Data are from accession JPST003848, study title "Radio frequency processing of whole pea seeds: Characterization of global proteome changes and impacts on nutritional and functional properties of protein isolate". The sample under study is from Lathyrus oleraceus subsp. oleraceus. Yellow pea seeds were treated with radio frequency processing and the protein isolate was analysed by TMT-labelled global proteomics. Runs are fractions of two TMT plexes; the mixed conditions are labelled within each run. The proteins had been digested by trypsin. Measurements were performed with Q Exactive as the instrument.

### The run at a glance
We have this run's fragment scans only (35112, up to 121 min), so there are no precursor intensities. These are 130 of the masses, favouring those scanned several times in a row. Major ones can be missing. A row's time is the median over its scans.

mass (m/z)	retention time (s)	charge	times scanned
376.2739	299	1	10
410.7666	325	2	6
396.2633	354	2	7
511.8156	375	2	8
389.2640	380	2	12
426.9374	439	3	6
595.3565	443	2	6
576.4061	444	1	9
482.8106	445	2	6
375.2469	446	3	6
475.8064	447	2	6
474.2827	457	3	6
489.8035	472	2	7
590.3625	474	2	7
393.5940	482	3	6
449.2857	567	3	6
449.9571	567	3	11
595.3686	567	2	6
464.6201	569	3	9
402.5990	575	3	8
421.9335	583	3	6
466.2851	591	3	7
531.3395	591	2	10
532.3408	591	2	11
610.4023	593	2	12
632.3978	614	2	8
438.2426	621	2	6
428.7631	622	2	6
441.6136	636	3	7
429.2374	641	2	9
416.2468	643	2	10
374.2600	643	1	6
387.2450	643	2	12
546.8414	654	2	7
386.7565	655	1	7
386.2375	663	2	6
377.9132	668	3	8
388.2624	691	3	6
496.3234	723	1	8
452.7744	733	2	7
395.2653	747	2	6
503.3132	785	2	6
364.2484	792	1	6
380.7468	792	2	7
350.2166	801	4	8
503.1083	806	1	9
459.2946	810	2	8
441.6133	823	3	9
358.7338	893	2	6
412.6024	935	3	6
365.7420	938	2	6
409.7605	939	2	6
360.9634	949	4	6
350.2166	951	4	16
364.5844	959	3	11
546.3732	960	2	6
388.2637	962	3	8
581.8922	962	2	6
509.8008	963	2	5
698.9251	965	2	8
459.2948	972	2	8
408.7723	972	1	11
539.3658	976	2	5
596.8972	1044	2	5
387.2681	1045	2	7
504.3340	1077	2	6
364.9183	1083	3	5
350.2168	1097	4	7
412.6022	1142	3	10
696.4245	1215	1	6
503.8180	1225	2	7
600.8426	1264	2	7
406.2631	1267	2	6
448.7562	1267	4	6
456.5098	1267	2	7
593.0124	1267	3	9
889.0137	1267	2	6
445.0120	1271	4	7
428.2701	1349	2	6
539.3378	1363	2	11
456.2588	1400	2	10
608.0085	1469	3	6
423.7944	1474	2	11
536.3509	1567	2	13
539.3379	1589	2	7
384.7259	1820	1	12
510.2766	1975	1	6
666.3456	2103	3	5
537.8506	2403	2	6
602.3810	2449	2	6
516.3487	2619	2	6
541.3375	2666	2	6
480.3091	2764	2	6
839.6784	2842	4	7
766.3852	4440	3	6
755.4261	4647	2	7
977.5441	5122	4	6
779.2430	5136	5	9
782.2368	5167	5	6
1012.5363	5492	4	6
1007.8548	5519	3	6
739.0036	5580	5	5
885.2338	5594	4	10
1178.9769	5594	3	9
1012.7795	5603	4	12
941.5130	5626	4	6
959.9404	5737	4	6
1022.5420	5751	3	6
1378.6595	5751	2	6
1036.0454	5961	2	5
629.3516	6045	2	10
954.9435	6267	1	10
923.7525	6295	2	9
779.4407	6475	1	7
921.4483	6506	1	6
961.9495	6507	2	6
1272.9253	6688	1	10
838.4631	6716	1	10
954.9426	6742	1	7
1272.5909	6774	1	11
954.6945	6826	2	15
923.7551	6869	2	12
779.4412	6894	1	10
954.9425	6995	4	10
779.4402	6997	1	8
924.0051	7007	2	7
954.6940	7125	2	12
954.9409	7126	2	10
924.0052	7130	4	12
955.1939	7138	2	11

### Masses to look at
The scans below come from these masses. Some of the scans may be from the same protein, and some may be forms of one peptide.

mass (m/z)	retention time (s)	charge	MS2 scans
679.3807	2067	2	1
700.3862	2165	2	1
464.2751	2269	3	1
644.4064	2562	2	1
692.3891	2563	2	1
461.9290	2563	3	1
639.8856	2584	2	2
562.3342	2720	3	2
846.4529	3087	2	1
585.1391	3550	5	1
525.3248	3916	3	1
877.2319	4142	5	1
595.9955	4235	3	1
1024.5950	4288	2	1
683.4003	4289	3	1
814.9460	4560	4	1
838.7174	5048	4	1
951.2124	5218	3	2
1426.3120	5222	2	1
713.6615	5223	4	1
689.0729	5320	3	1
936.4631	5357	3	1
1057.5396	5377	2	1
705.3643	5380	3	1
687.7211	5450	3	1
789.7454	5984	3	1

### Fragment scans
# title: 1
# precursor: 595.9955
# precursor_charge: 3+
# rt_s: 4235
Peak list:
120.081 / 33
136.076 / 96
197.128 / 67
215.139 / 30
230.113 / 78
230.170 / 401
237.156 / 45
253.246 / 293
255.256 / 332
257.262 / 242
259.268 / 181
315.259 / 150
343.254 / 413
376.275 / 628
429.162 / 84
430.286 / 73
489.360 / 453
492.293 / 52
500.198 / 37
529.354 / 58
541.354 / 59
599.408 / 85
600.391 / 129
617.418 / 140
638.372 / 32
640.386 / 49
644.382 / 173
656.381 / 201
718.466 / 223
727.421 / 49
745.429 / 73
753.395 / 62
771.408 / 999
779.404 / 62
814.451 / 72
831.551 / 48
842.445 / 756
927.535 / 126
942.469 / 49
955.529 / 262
Fragment matches: 492.293 y4 | 779.404 y7 | 942.469 y8 | 430.286 b2 | 529.354 b3 | 644.382 b4 | 745.429 b5 | 727.421 b5-H2O | 120.081 imm. F | 136.076 imm. Y | 230.170 cleaved tag
Putative peptide: (+229.16)-SLVDTVYGTELGFR (high, 90%)
From: Aspartate-semialdehyde dehydrogenase-like protein (KIW84_076092, A0A9D4VVJ8)
Apparently also in the isolation window: (+229.16)-LPTDDALLTQIK(+229.16) [z=3] - 376.275 y1 | 489.360 y2 | 541.354 b3 | 617.418 y3 | 656.381 b4 | 718.466 y4 | 771.408 b5 | 831.551 y5 | 842.445 b6 | 955.529 b7

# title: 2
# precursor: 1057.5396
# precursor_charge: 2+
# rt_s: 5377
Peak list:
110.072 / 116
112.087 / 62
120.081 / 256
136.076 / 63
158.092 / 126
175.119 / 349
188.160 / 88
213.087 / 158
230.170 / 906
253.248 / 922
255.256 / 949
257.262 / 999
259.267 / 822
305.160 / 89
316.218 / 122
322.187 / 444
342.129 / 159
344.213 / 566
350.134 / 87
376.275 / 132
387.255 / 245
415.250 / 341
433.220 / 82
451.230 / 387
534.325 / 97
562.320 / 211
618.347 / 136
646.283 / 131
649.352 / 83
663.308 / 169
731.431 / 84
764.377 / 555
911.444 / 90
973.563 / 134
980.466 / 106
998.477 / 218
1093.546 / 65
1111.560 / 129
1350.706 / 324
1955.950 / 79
Fragment matches: 175.119 y1 | 322.187 y2 | 451.230 y3 | 663.308 y5 | 1350.706 y11 | 344.213 b1 | 415.250 b2 | 562.320 b3 | 649.352 b4 | 764.377 b5 | 911.444 b6 | 998.477 b7 | 1111.560 b8 | 158.092 y1-NH3 | 305.160 y2-NH3 | 433.220 y3-H2O | 646.283 y5-NH3 | 980.466 b7-H2O | 1093.546 b8-H2O | 316.218 a1 | 387.255 a2 | 534.325 a3 | 213.087 int. PD | 342.129 int. PDE | 350.134 int. FSD | 112.087 imm. R-NH3 | 120.081 imm. F | 230.170 cleaved tag
Putative peptide: (+229.16)-NAFSDFSLLNLPDEFR (very high, 99%)
From: Granule-bound starch synthase 1, chloroplastic/amyloplastic (Q43092)

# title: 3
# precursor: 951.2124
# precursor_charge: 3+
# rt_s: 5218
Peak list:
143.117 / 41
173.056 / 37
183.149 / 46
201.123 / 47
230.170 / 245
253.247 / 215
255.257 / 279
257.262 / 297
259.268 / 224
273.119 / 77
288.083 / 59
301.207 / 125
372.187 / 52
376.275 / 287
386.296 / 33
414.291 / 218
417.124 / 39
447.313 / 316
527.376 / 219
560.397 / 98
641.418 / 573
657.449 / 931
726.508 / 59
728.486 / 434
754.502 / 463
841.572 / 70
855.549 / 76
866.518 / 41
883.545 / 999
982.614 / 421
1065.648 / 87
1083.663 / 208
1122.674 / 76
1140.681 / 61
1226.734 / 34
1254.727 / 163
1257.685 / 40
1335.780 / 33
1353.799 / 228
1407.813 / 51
Fragment matches: 376.275 y1 | 447.313 y2 | 560.397 y3 | 657.449 y4 | 728.486 y5 | 841.572 y6 | 1257.685 y10 | 301.207 b1 | 414.291 b2 | 527.376 b3 | 641.418 b4 | 754.502 b5 | 883.545 b6 | 982.614 b7 | 1083.663 b8 | 1140.681 b9 | 1254.727 b10 | 1353.799 b11 | 866.518 b6-NH3 | 1065.648 b8-H2O | 1122.674 b9-H2O | 1335.780 b11-H2O | 1407.813 b12-NH3 | 386.296 a2 | 726.508 a5 | 855.549 a6 | 1226.734 a10 | 173.056 int. DG | 201.123 int. VT | 273.119 int. TGN | 288.083 int. DGD | 372.187 int. VTGN | 417.124 int. DGDE | 230.170 cleaved tag
Putative peptide: (+229.16)-ALLNLEVTGNVAGIDGDEIAPLAK(+229.16) (very high, 99%)
From: Granule-bound starch synthase 1, chloroplastic/amyloplastic (Q43092)

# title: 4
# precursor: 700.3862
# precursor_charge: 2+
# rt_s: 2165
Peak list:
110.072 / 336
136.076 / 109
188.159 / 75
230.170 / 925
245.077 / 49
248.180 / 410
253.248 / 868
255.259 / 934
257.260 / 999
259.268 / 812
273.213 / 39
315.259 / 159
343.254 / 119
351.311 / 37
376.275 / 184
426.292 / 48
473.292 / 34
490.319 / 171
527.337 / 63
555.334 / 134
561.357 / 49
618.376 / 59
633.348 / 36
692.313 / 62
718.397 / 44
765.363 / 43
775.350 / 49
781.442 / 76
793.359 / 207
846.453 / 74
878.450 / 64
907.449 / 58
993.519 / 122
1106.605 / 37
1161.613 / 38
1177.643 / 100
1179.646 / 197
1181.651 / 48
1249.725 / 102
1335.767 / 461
Fragment matches: 376.275 y1 | 490.319 y2 | 618.376 y3 | 781.442 y4 | 343.254 b1 | 473.292 y2-NH3 | 993.519 y6-CH4SO | 426.292 b2-CH4SO | 555.334 b3-CH4SO | 718.397 b4-CH4SO | 846.453 b5-CH4SO | 315.259 a1 | 136.076 imm. Y | 230.170 cleaved tag
Putative peptide: (+229.16)-LM(+15.99)EYQNK(+229.16) (high, 90%)
From: Ferritin (KIW84_021040, A0A9D4YB96)

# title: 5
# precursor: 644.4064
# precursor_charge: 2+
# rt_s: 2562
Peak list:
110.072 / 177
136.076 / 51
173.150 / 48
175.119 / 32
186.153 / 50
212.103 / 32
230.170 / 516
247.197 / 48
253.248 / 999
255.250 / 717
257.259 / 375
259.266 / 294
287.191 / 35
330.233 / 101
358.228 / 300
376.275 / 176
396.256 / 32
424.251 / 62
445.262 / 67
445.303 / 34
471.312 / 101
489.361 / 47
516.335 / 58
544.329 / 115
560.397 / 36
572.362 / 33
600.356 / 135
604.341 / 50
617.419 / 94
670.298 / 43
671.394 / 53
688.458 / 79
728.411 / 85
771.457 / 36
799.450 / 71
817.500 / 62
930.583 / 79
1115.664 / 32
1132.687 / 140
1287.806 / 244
Fragment matches: 376.275 y1 | 489.361 y2 | 560.397 y3 | 617.419 y4 | 688.458 y5 | 817.500 y6 | 930.583 y7 | 358.228 b1 | 471.312 b2 | 600.356 b3 | 671.394 b4 | 728.411 b5 | 799.450 b6 | 330.233 a1 | 572.362 a3 | 771.457 a6 | 1287.806 parent | 230.170 cleaved tag
Putative peptide: (+229.16)-QIEAGALK(+229.16) (very high, 99%)
From: threonine--tRNA ligase (KIW84_023212, A0A9D5B665)

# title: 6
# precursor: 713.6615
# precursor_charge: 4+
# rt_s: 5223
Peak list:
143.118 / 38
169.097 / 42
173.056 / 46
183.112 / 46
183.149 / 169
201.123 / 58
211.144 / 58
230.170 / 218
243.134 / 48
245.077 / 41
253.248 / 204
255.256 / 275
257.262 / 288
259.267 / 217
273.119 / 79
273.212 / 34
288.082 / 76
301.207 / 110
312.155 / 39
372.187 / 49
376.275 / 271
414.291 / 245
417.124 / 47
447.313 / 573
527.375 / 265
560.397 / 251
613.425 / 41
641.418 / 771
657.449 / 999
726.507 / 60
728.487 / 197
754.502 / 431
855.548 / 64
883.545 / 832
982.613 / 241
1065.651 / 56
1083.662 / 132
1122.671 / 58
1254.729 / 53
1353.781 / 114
Same neutral mass as scan 3, at another charge and at about the same time. The peaks in common include scan 3's b8, b10, b11, y1, y2, y3, y4 and y5.
Fragment matches: 376.275 y1 | 447.313 y2 | 560.397 y3 | 657.449 y4 | 728.487 y5 | 301.207 b1 | 414.291 b2 | 527.375 b3 | 641.418 b4 | 754.502 b5 | 883.545 b6 | 982.613 b7 | 1083.662 b8 | 1254.729 b10 | 1353.781 b11 | 1065.651 b8-H2O | 1122.671 b9-H2O | 273.212 a1 | 613.425 a4 | 726.507 a5 | 855.548 a6 | 169.097 int. AP | 173.056 int. DG | 183.112 int. VT-H2O | 183.149 int. PL-CO | 201.123 int. VT | 211.144 int. PL | 243.134 int. LE | 245.077 int. DE | 273.119 int. TGN | 288.082 int. DGD | 372.187 int. VTGN | 417.124 int. DGDE | 230.170 cleaved tag
Putative peptide: (+229.16)-ALLNLEVTGNVAGIDGDEIAPLAK(+229.16) (very high, 99%)
From: Granule-bound starch synthase 1, chloroplastic/amyloplastic (Q43092)

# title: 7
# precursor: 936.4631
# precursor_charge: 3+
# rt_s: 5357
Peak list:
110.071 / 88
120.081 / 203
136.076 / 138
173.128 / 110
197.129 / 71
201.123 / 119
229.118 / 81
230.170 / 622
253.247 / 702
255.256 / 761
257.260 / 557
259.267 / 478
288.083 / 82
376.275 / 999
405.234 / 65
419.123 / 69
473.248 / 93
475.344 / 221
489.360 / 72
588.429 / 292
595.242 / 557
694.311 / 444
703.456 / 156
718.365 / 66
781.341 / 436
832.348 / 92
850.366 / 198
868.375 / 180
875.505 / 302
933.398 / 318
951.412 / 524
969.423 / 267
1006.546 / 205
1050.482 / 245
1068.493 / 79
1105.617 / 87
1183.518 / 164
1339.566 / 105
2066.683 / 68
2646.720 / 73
Fragment matches: 376.275 y1 | 475.344 y2 | 588.429 y3 | 703.456 y4 | 875.505 y6 | 1006.546 y7 | 1105.617 y8 | 595.242 b3 | 694.311 b4 | 781.341 b5 | 868.375 b6 | 969.423 b7 | 1068.493 b8 | 1183.518 b9 | 850.366 b6-H2O | 951.412 b7-H2O | 1050.482 b8-H2O | 1339.566 b11-H2O | 173.128 int. TV-CO | 201.123 int. TV | 229.118 int. DL | 288.083 int. GDD | 419.123 int. MGDD | 230.170 cleaved tag
Putative peptide: [+229.1629]-C[+45.9877]TDVSSTVDSSLTMVMGDDLVK[+229.1629] (high, 90%)
From: Glyceraldehyde-3-phosphate dehydrogenase A, chloroplastic (GAPA, P12858)

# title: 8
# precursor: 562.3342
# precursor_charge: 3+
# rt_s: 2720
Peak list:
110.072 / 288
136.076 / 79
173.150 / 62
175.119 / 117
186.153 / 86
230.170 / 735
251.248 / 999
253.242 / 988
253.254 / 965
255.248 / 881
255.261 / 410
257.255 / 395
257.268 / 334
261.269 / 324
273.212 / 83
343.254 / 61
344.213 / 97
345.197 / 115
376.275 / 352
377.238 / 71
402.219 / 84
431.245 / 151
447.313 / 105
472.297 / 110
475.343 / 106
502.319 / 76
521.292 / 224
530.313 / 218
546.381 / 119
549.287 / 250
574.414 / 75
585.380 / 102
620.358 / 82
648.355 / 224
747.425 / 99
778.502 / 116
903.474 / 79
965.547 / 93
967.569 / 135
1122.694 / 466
Fragment matches: 376.275 y1 | 447.313 y2 | 546.381 y3 | 344.213 b1 | 431.245 b2 | 530.313 b3 | 903.474 b6 | 502.319 a3 | 110.072 imm. H | 230.170 cleaved tag
Putative peptide: (+229.16)-NSVPFEHVVAK(+229.16) (very high, 99%)
From: Annexin (KIW84_044884, A0A9D4XMD3)

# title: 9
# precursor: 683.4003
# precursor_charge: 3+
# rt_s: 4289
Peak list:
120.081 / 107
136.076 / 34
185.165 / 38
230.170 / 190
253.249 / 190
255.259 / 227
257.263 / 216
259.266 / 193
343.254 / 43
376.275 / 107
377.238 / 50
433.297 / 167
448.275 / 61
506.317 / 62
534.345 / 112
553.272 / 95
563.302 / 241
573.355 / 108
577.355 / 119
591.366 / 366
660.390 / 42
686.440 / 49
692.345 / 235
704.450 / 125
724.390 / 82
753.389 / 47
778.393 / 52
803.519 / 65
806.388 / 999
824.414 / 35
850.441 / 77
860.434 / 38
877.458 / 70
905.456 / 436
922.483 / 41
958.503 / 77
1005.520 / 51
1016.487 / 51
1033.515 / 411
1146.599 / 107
Fragment matches: 376.275 y1 | 433.297 y2 | 534.345 y3 | 591.366 y4 | 704.450 y5 | 803.519 y6 | 377.238 b1 | 448.275 b2 | 563.302 b3 | 692.345 b4 | 806.388 b5 | 905.456 b6 | 1033.515 b7 | 1146.599 b8 | 573.355 y4-H2O | 686.440 y5-H2O | 1016.487 b7-NH3 | 778.393 a5 | 877.458 a6 | 1005.520 a7 | 120.081 imm. F | 230.170 cleaved tag
Putative peptide: (+229.16)-FADENVQIVVLGTGK(+229.16) (very high, 99%)
From: Granule-bound starch synthase 1, chloroplastic/amyloplastic (Q43092)
Apparently also in the isolation window: (+229.16)-IYAM(+15.99)FTNTDESTFDPSIGAYSR [z=4] - 506.317 b2 | 553.272 y5 | 577.355 b3 | 724.390 b4 | 753.389 y7 | 850.441 y8

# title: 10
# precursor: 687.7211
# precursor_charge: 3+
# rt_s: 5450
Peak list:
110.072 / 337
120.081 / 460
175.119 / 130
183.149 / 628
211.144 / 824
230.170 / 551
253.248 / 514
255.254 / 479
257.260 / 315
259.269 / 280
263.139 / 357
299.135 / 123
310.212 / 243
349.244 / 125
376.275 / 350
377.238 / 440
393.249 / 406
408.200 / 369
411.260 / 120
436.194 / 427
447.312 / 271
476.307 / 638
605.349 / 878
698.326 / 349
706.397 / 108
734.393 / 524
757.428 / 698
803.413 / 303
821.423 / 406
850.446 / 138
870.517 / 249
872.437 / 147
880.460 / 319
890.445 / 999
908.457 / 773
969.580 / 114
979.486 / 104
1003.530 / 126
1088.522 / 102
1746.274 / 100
Fragment matches: 175.119 y1 | 850.446 y8 | 979.486 y9 | 757.428 b5 | 870.517 b6 | 969.580 b7 | 120.081 imm. F | 230.170 cleaved tag
Putative peptide: (+229.16)-ELGIDLVIEGTGVFVDR (high, 85%)
From: Glyceraldehyde-3-phosphate dehydrogenase A, chloroplastic (GAPA, P12858)

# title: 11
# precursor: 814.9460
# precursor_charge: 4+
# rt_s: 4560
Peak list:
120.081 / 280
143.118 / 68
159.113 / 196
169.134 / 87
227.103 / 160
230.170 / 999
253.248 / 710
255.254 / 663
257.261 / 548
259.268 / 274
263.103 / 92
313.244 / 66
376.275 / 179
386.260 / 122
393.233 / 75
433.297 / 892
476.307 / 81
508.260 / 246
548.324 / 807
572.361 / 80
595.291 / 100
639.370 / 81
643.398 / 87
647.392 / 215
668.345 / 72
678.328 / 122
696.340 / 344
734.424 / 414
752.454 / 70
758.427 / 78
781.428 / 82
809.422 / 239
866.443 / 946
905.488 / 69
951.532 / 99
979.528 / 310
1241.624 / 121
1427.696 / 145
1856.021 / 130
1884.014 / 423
Fragment matches: 376.275 y1 | 433.297 y2 | 548.324 y3 | 647.392 y4 | 734.424 y5 | 393.233 b1 | 508.260 b2 | 595.291 b3 | 696.340 b4 | 809.422 b5 | 866.443 b6 | 979.528 b7 | 1241.624 b9 | 1427.696 b11 | 1884.014 b13 | 678.328 b4-H2O | 668.345 a4 | 781.428 a5 | 951.532 a7 | 1856.021 a13 | 263.103 int. FD | 572.361 int. DVK(+229.16) | 643.398 int. ADVK(+229.16) | 120.081 imm. F | 230.170 cleaved tag
Putative peptide: (+229.16)-YDSTLGIFDADVK(+229.16)PVGTDGISVDGK(+229.16) (very high, 99%)
From: Glyceraldehyde-3-phosphate dehydrogenase A, chloroplastic (GAPA, P12858)

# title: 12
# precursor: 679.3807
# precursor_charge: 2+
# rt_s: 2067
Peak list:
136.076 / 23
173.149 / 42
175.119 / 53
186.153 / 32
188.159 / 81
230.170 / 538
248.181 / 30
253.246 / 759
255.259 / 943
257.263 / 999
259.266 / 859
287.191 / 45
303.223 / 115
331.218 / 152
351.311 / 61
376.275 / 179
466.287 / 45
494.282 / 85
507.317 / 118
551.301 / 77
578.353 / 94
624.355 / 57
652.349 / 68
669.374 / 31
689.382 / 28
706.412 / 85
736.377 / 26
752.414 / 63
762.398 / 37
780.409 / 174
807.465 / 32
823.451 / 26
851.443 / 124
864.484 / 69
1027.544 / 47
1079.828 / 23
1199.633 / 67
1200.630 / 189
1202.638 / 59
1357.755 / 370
Fragment matches: 376.275 y1 | 507.317 y2 | 578.353 y3 | 706.412 y4 | 807.465 y5 | 864.484 y6 | 1027.544 y7 | 331.218 b1 | 494.282 b2 | 551.301 b3 | 652.349 b4 | 780.409 b5 | 851.443 b6 | 689.382 y4-NH3 | 762.398 b5-H2O | 303.223 a1 | 466.287 a2 | 624.355 a4 | 752.414 a5 | 823.451 a6 | 1357.755 parent | 136.076 imm. Y | 230.170 cleaved tag
Putative peptide: (+229.16)-TYGTQAMK(+229.16) (very high, 99%)
From: Granule-bound starch synthase 1, chloroplastic/amyloplastic (Q43092)

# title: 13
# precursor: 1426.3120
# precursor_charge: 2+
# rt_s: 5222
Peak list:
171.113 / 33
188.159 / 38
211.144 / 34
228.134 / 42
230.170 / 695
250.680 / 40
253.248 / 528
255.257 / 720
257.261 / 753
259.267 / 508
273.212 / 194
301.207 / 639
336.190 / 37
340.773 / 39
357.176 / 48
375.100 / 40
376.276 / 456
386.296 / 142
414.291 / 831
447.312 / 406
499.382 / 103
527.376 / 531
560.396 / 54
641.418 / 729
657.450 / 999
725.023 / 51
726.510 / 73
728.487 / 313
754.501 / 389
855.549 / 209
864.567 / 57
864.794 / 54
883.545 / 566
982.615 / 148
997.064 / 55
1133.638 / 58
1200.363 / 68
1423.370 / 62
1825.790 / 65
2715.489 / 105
The same neutral mass as scan 3, in a different charge state and at about the same time. Shared peaks include that scan's b5, b6, b7, y1, y2, y3, y4 and y5.
Fragment matches: 376.276 y1 | 447.312 y2 | 560.396 y3 | 657.450 y4 | 728.487 y5 | 301.207 b1 | 414.291 b2 | 527.376 b3 | 641.418 b4 | 754.501 b5 | 883.545 b6 | 982.615 b7 | 273.212 a1 | 386.296 a2 | 499.382 a3 | 726.510 a5 | 855.549 a6 | 171.113 int. VA | 211.144 int. PL | 228.134 int. LN | 357.176 int. NLE | 230.170 cleaved tag
Putative peptide: (+229.16)-ALLNLEVTGNVAGIDGDEIAPLAK(+229.16) (very high, 99%)
From: Granule-bound starch synthase 1, chloroplastic/amyloplastic (Q43092)

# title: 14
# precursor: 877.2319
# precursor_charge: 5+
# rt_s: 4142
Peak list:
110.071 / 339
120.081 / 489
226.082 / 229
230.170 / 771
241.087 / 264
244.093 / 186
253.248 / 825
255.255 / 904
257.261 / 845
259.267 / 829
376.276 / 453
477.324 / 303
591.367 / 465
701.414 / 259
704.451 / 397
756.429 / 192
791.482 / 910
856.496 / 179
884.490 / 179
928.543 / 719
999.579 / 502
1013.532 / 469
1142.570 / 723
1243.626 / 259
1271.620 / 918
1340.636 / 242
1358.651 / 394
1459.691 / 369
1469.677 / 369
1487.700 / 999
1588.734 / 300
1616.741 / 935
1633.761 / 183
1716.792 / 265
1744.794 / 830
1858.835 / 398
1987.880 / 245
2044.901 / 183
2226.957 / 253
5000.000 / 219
Fragment matches: -
Putative peptide: unassigned

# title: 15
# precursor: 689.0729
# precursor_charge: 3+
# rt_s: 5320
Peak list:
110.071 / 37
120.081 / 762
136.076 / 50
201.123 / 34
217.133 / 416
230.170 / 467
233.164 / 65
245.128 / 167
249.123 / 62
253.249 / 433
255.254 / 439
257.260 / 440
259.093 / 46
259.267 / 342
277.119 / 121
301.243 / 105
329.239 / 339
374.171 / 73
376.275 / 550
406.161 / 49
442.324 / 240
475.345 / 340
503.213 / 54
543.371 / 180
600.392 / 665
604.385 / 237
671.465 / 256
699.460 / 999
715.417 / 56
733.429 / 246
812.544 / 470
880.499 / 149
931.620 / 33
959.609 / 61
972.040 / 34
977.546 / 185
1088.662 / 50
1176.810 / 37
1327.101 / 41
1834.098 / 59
Fragment matches: 376.275 y1 | 475.345 y2 | 604.385 y3 | 733.429 y4 | 880.499 y5 | 977.546 y6 | 329.239 b1 | 442.324 b2 | 543.371 b3 | 600.392 b4 | 699.460 b5 | 812.544 b6 | 959.609 b7 | 1088.662 b8 | 715.417 y4-H2O | 301.243 a1 | 671.465 a5 | 931.620 a7 | 217.133 int. PF-CO | 245.128 int. PF | 249.123 int. FE-CO | 259.093 int. EE | 277.119 int. FE | 374.171 int. FEP | 406.161 int. FEE | 503.213 int. EPFE | 120.081 imm. F | 230.170 cleaved tag
Putative peptide: (+229.16)-VLTGVLFEPFEEVK(+229.16) (very high, 99%)
From: Ferritin (KIW84_021040, A0A9D4YB96)

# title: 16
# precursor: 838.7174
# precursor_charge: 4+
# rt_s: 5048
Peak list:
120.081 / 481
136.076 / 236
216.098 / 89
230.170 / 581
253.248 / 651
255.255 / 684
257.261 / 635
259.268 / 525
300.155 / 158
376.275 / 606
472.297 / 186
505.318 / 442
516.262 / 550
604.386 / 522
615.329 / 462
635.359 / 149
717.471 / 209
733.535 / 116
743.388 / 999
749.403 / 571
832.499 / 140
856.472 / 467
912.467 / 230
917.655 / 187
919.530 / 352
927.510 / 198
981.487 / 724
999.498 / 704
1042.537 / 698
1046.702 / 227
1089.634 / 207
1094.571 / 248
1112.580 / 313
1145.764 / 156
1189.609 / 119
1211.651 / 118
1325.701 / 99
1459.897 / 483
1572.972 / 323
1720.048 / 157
Fragment matches: 376.275 y1 | 733.535 y2 | 917.655 y4 | 1046.702 y5 | 1145.764 y6 | 1459.897 y9 | 1572.972 y10 | 1720.048 y11 | 516.262 b3 | 615.329 b4 | 743.388 b5 | 856.472 b6 | 927.510 b7 | 1042.537 b8 | 1189.609 b9 | 216.098 int. SQ | 300.155 int. LAD | 120.081 imm. F | 230.170 cleaved tag
Putative peptide: (+229.16)-NGDVQLADFVESQFLGEQVEAIK(+229.16)K(+229.16) (very high, 99%)
From: Ferritin (KIW84_021040, A0A9D4YB96)
Apparently also in the isolation window: (+229.16)-LEYNYSIVGGVGISDIVEK(+229.16) [z=3] - 472.297 b2 | 505.318 y2 | 604.386 y3 | 635.359 b3 | 717.471 y4 | 749.403 b4 | 832.499 y5 | 912.467 b5 | 919.530 y6 | 999.498 b6 | 1089.634 y8 | 1112.580 b7 | 1211.651 b8 | 1325.701 b10

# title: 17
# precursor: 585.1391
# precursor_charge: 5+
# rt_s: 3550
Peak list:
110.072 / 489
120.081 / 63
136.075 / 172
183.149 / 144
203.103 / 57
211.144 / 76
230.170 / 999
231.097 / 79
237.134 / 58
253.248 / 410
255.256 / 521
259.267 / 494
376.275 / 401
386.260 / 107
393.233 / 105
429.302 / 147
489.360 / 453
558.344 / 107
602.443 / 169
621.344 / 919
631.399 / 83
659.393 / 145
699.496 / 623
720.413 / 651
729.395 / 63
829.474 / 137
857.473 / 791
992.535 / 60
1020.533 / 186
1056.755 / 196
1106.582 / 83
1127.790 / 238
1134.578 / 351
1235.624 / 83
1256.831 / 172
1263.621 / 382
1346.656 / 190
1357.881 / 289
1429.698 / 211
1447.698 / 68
Fragment matches: 376.275 y1 | 489.360 y2 | 602.443 y3 | 699.496 y4 | 1056.755 y5 | 1127.790 y6 | 1256.831 y7 | 1357.881 y8 | 393.233 b1 | 621.344 b3 | 720.413 b4 | 857.473 b5 | 1020.533 b6 | 1134.578 b7 | 1263.621 b8 | 1346.656 b9-H2O | 1447.698 b10-H2O | 829.474 a5 | 992.535 a6 | 1106.582 a7 | 1235.624 a8 | 183.149 int. PL-CO | 203.103 int. TT | 211.144 int. PL | 231.097 int. ET | 237.134 int. VH | 429.302 int. AK(+229.16) | 558.344 int. EAK(+229.16) | 659.393 int. TEAK(+229.16) | 110.072 imm. H | 136.075 imm. Y | 230.170 cleaved tag
Putative peptide: (+229.16)-YIDVHYNETTVTEAK(+229.16)PLLK(+229.16) (very high, 99%)
From: Granule-bound starch synthase 1, chloroplastic/amyloplastic (Q43092)

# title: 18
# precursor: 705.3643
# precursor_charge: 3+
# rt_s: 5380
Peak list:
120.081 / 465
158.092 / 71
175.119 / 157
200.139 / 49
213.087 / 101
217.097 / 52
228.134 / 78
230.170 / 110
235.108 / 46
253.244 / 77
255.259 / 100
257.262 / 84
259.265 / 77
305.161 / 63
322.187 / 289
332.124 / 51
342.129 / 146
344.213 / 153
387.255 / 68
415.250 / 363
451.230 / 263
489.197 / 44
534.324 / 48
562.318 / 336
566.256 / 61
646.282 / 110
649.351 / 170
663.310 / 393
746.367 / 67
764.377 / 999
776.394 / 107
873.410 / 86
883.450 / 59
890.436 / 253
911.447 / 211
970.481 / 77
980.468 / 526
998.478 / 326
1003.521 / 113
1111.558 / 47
The same neutral mass as scan 2, in a different charge state and at about the same time. Recurring here: that scan's b5, b6, b7, b8, y1, y2, y3 and y5.
Fragment matches: 175.119 y1 | 322.187 y2 | 451.230 y3 | 566.256 y4 | 663.310 y5 | 776.394 y6 | 890.436 y7 | 1003.521 y8 | 344.213 b1 | 415.250 b2 | 562.318 b3 | 649.351 b4 | 764.377 b5 | 911.447 b6 | 998.478 b7 | 1111.558 b8 | 158.092 y1-NH3 | 305.161 y2-NH3 | 646.282 y5-NH3 | 873.410 y7-NH3 | 746.367 b5-H2O | 980.468 b7-H2O | 387.255 a2 | 534.324 a3 | 883.450 a6 | 970.481 a7 | 200.139 int. LN-CO | 213.087 int. PD | 217.097 int. FS-H2O | 228.134 int. LN | 235.108 int. FS | 342.129 int. PDE | 489.197 int. PDEF | 120.081 imm. F | 230.170 cleaved tag
Putative peptide: (+229.16)-NAFSDFSLLNLPDEFR (very high, 99%)
From: Granule-bound starch synthase 1, chloroplastic/amyloplastic (Q43092)

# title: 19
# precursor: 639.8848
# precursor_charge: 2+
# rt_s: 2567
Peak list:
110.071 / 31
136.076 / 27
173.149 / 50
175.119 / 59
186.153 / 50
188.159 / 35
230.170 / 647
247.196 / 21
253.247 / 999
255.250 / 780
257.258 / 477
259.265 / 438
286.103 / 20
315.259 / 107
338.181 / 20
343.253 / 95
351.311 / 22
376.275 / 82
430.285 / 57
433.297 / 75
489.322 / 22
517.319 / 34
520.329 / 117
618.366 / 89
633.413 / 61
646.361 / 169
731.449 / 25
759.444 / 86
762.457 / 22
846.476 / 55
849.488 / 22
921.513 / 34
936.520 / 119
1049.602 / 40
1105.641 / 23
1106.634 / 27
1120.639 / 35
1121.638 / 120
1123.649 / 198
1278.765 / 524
Fragment matches: 376.275 y1 | 433.297 y2 | 520.329 y3 | 633.413 y4 | 762.457 y5 | 849.488 y6 | 936.520 y7 | 343.253 b1 | 430.285 b2 | 517.319 b3 | 646.361 b4 | 759.444 b5 | 846.476 b6 | 315.259 a1 | 489.322 a3 | 618.366 a4 | 731.449 a5 | 1278.765 parent | 230.170 cleaved tag
Putative peptide: (+229.16)-LSSELSGK(+229.16) (very high, 99%)
From: Annexin (KIW84_070014, A0A9D4VGM5)

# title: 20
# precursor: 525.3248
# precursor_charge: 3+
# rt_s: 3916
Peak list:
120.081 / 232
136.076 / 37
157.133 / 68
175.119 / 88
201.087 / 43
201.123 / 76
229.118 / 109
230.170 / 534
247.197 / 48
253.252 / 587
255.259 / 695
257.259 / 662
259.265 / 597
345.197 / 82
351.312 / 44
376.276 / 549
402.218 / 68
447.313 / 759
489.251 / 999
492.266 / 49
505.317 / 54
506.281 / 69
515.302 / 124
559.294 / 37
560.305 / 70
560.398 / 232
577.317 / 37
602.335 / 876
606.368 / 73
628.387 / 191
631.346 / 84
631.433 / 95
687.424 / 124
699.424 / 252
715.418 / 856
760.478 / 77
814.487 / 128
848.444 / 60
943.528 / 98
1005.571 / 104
Fragment matches: 376.276 y1 | 447.313 y2 | 560.398 y3 | 631.433 y4 | 760.478 y5 | 489.251 b3 | 602.335 b4 | 715.418 b5 | 814.487 b6 | 943.528 b7 | 687.424 a5 | 201.087 int. EA | 201.123 int. DI-CO | 229.118 int. DI | 230.170 cleaved tag
Putative peptide: (+229.16)-GSDILVEAIAK(+229.16) (very high, 99%)
From: Granule-bound starch synthase 1, chloroplastic/amyloplastic (Q43092)

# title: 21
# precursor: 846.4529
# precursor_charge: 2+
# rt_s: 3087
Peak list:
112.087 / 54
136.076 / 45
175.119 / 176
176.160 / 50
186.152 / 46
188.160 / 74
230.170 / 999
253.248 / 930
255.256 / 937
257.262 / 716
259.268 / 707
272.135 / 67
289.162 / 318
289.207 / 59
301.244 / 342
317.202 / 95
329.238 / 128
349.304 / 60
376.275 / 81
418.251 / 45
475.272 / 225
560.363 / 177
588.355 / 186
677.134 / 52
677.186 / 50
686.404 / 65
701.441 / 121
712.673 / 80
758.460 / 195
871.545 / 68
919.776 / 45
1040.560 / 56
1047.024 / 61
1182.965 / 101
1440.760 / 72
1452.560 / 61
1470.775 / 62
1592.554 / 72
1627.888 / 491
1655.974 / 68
Fragment matches: 175.119 y1 | 289.162 y2 | 317.202 b1 | 418.251 b2 | 475.272 b3 | 588.355 b4 | 701.441 b5 | 758.460 b6 | 871.545 b7 | 272.135 y2-NH3 | 289.207 a1 | 560.363 a4 | 112.087 imm. R-NH3 | 230.170 cleaved tag
Putative peptide: (+229.16)-STGIIGIVNGM(+15.99)DNR (very high, 99%)
From: Granule-bound starch synthase 1, chloroplastic/amyloplastic (Q43092)

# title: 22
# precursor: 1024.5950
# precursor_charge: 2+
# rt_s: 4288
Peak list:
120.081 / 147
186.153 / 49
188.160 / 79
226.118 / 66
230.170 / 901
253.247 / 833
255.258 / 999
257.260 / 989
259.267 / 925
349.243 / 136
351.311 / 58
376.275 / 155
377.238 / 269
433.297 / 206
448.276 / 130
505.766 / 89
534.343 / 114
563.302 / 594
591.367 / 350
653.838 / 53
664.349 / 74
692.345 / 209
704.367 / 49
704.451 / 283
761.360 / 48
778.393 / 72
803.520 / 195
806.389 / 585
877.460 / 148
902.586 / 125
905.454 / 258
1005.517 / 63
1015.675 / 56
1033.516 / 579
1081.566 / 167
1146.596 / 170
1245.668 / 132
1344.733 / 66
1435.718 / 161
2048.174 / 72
Same neutral mass as scan 9, at another charge and at about the same time. Recurring here: scan 9's b7, b8, y1, y2, y3, y4, y5 and y6.
Fragment matches: 376.275 y1 | 433.297 y2 | 534.343 y3 | 591.367 y4 | 704.451 y5 | 803.520 y6 | 902.586 y7 | 1015.675 y8 | 377.238 b1 | 448.276 b2 | 563.302 b3 | 692.345 b4 | 806.389 b5 | 905.454 b6 | 1033.516 b7 | 1146.596 b8 | 1245.668 b9 | 1344.733 b10 | 349.243 a1 | 664.349 a4 | 778.393 a5 | 877.460 a6 | 1005.517 a7 | 2048.174 parent | 120.081 imm. F | 230.170 cleaved tag
Putative peptide: (+229.16)-FADENVQIVVLGTGK(+229.16) (very high, 99%)
From: Granule-bound starch synthase 1, chloroplastic/amyloplastic (Q43092)

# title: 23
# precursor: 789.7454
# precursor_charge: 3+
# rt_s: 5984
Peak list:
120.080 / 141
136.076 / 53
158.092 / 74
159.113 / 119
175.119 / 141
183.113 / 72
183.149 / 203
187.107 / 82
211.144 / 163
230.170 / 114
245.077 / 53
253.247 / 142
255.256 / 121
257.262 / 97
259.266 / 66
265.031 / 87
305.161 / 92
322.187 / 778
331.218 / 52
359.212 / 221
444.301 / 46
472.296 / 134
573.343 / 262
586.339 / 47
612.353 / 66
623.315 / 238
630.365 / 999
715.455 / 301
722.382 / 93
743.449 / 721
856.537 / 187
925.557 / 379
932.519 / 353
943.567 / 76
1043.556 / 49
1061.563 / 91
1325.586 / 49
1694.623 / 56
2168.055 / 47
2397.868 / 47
Fragment matches: 175.119 y1 | 322.187 y2 | 623.315 y5 | 722.382 y6 | 932.519 y8 | 1061.563 y9 | 1325.586 y11 | 359.212 b1 | 472.296 b2 | 573.343 b3 | 630.365 b4 | 743.449 b5 | 856.537 b6 | 943.567 b7 | 158.092 y1-NH3 | 305.161 y2-NH3 | 1043.556 y9-H2O | 612.353 b4-H2O | 925.557 b7-H2O | 331.218 a1 | 444.301 a2 | 715.455 a5 | 159.113 int. SV-CO | 183.149 int. PL-CO | 187.107 int. SV | 211.144 int. PL | 245.077 int. DE | 265.031 int. C[+45.9877]D | 120.080 imm. F | 230.170 cleaved tag
Putative peptide: [+229.1629]-ELTGILSVC[+45.9877]DEPLVSVDFR (high, 90%)
From: Glyceraldehyde-3-phosphate dehydrogenase A, chloroplastic (GAPA, P12858)

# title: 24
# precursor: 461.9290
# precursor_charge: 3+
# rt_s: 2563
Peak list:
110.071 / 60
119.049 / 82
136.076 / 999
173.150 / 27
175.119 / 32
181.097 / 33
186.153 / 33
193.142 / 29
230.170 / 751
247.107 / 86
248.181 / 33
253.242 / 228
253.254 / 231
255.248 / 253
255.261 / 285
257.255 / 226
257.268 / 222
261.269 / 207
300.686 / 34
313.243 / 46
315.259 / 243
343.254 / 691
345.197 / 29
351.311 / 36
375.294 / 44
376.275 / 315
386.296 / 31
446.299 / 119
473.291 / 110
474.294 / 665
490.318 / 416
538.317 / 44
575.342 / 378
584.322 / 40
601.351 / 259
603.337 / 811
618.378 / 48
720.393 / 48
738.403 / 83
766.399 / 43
Compared with scan 4, this peptide measures about 15.99 Da lighter. The peaks in common include that scan's b1, y1, y2 and y3.
Fragment matches: 376.275 y1 | 490.318 y2 | 618.378 y3 | 343.254 b1 | 474.294 b2 | 603.337 b3 | 766.399 b4 | 473.291 y2-NH3 | 601.351 y3-NH3 | 315.259 a1 | 446.299 a2 | 575.342 a3 | 738.403 a4 | 136.076 imm. Y | 230.170 cleaved tag
Putative peptide: (+229.16)-LMEYQNK(+229.16) (very high, 99%)
From: Ferritin (KIW84_021040, A0A9D4YB96)

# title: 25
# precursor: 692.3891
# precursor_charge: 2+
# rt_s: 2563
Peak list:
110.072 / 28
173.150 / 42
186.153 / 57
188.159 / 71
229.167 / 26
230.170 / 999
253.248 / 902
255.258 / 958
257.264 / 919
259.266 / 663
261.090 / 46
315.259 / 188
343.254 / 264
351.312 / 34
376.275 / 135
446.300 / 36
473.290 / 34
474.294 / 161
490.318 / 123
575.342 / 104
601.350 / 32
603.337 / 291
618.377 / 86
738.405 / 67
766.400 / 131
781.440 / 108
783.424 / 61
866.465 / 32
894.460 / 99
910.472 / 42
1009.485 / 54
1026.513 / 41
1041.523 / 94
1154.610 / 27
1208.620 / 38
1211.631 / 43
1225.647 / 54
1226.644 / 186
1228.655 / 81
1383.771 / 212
Same neutral mass as scan 24, in a different charge state and at about the same time. The peaks in common include that scan's b1, b2, b3, b4, y1, y2 and y3.
Fragment matches: 376.275 y1 | 490.318 y2 | 618.377 y3 | 781.440 y4 | 1041.523 y6 | 343.254 b1 | 474.294 b2 | 603.337 b3 | 766.400 b4 | 894.460 b5 | 473.290 y2-NH3 | 601.350 y3-NH3 | 315.259 a1 | 446.300 a2 | 575.342 a3 | 738.405 a4 | 866.465 a5 | 1383.771 parent | 230.170 cleaved tag
Putative peptide: (+229.16)-LMEYQNK(+229.16) (very high, 99%)
From: Ferritin (KIW84_021040, A0A9D4YB96)

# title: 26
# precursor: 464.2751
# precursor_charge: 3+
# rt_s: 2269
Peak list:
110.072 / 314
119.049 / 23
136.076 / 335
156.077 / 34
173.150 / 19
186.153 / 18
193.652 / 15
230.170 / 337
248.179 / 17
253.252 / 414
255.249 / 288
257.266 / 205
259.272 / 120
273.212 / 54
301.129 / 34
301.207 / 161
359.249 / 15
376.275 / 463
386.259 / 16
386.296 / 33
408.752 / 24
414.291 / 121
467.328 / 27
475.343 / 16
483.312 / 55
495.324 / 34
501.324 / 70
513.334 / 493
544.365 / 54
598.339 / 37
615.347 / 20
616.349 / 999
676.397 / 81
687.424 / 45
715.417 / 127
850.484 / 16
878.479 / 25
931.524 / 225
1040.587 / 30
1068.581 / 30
Fragment matches: 376.275 y1 | 513.334 y2 | 676.397 y3 | 301.207 b1 | 414.291 b2 | 501.324 b3 | 616.349 b4 | 715.417 b5 | 878.479 b6 | 359.249 y1-NH3 | 495.324 y2-H2O | 483.312 b3-H2O | 598.339 b4-H2O | 273.212 a1 | 386.296 a2 | 687.424 a5 | 850.484 a6 | 301.129 int. YH | 110.072 imm. H | 136.076 imm. Y | 230.170 cleaved tag
Putative peptide: (+229.16)-AISDVYHK(+229.16) (very high, 99%)
From: Annexin (KIW84_044884, A0A9D4XMD3)

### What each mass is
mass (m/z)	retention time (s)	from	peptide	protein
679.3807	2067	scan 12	(+229.16)-TYGTQAMK(+229.16)	Granule-bound starch synthase 1, chloroplastic/amyloplastic (Q43092)
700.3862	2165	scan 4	(+229.16)-LM(+15.99)EYQNK(+229.16)	Ferritin (A0A9D4YB96)
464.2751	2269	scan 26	(+229.16)-AISDVYHK(+229.16)	Annexin (A0A9D4XMD3)
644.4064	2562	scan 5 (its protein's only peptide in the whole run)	(+229.16)-QIEAGALK(+229.16)	threonine--tRNA ligase (A0A9D5B665) (rests on one peptide)
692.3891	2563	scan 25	(+229.16)-LMEYQNK(+229.16)	Ferritin (A0A9D4YB96)
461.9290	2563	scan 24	(+229.16)-LMEYQNK(+229.16)	Ferritin (A0A9D4YB96)
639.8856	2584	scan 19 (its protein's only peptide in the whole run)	(+229.16)-LSSELSGK(+229.16)	Annexin (A0A9D4VGM5) (rests on one peptide)
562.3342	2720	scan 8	(+229.16)-NSVPFEHVVAK(+229.16)	Annexin (A0A9D4XMD3)
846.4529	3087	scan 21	(+229.16)-STGIIGIVNGM(+15.99)DNR	Granule-bound starch synthase 1, chloroplastic/amyloplastic (Q43092)
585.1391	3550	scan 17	(+229.16)-YIDVHYNETTVTEAK(+229.16)PLLK(+229.16)	Granule-bound starch synthase 1, chloroplastic/amyloplastic (Q43092)
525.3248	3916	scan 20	(+229.16)-GSDILVEAIAK(+229.16)	Granule-bound starch synthase 1, chloroplastic/amyloplastic (Q43092)
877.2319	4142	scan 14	not assigned	-
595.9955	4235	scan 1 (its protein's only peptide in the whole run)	(+229.16)-SLVDTVYGTELGFR	Aspartate-semialdehyde dehydrogenase-like protein (A0A9D4VVJ8) (rests on one peptide)
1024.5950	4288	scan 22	(+229.16)-FADENVQIVVLGTGK(+229.16)	Granule-bound starch synthase 1, chloroplastic/amyloplastic (Q43092)
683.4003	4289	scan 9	(+229.16)-FADENVQIVVLGTGK(+229.16)	Granule-bound starch synthase 1, chloroplastic/amyloplastic (Q43092)
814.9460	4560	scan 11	(+229.16)-YDSTLGIFDADVK(+229.16)PVGTDGISVDGK(+229.16)	GAPA
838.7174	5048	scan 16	(+229.16)-NGDVQLADFVESQFLGEQVEAIK(+229.16)K(+229.16)	Ferritin (A0A9D4YB96)
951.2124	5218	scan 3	(+229.16)-ALLNLEVTGNVAGIDGDEIAPLAK(+229.16)	Granule-bound starch synthase 1, chloroplastic/amyloplastic (Q43092)
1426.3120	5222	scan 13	(+229.16)-ALLNLEVTGNVAGIDGDEIAPLAK(+229.16)	Granule-bound starch synthase 1, chloroplastic/amyloplastic (Q43092)
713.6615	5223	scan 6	(+229.16)-ALLNLEVTGNVAGIDGDEIAPLAK(+229.16)	Granule-bound starch synthase 1, chloroplastic/amyloplastic (Q43092)
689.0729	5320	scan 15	(+229.16)-VLTGVLFEPFEEVK(+229.16)	Ferritin (A0A9D4YB96)
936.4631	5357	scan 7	[+229.1629]-C[+45.9877]TDVSSTVDSSLTMVMGDDLVK[+229.1629]	GAPA
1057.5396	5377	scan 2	(+229.16)-NAFSDFSLLNLPDEFR	Granule-bound starch synthase 1, chloroplastic/amyloplastic (Q43092)
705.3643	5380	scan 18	(+229.16)-NAFSDFSLLNLPDEFR	Granule-bound starch synthase 1, chloroplastic/amyloplastic (Q43092)
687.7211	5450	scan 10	(+229.16)-ELGIDLVIEGTGVFVDR	GAPA
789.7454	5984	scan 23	[+229.1629]-ELTGILSVC[+45.9877]DEPLVSVDFR	GAPA

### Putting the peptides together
- Scans 2, 3, 6, 9, 12, 13, 17, 18, 20, 21 and 22: 7 peptides of Granule-bound starch synthase 1, chloroplastic/amyloplastic (Q43092). These scans cover residues 266-281, 339-352, 361-379, 408-433, 544-551 and 574-597 of its 603 residues.
- Scans 4, 15, 16, 24 and 25: 3 peptides of Ferritin (KIW84_021040, A0A9D4YB96). These scans cover residues 86-99, 175-181 and 234-257 of its 289 residues.
- Scans 7, 10, 11 and 23: 4 peptides of Glyceraldehyde-3-phosphate dehydrogenase A, chloroplastic (GAPA, P12858). These scans cover residues 117-141, 158-174 and 338-378 of its 405 residues.
- Scans 8 and 26: 2 peptides of Annexin (KIW84_044884, A0A9D4XMD3). These scans cover residues 276-283 and 285-295 of its 313 residues.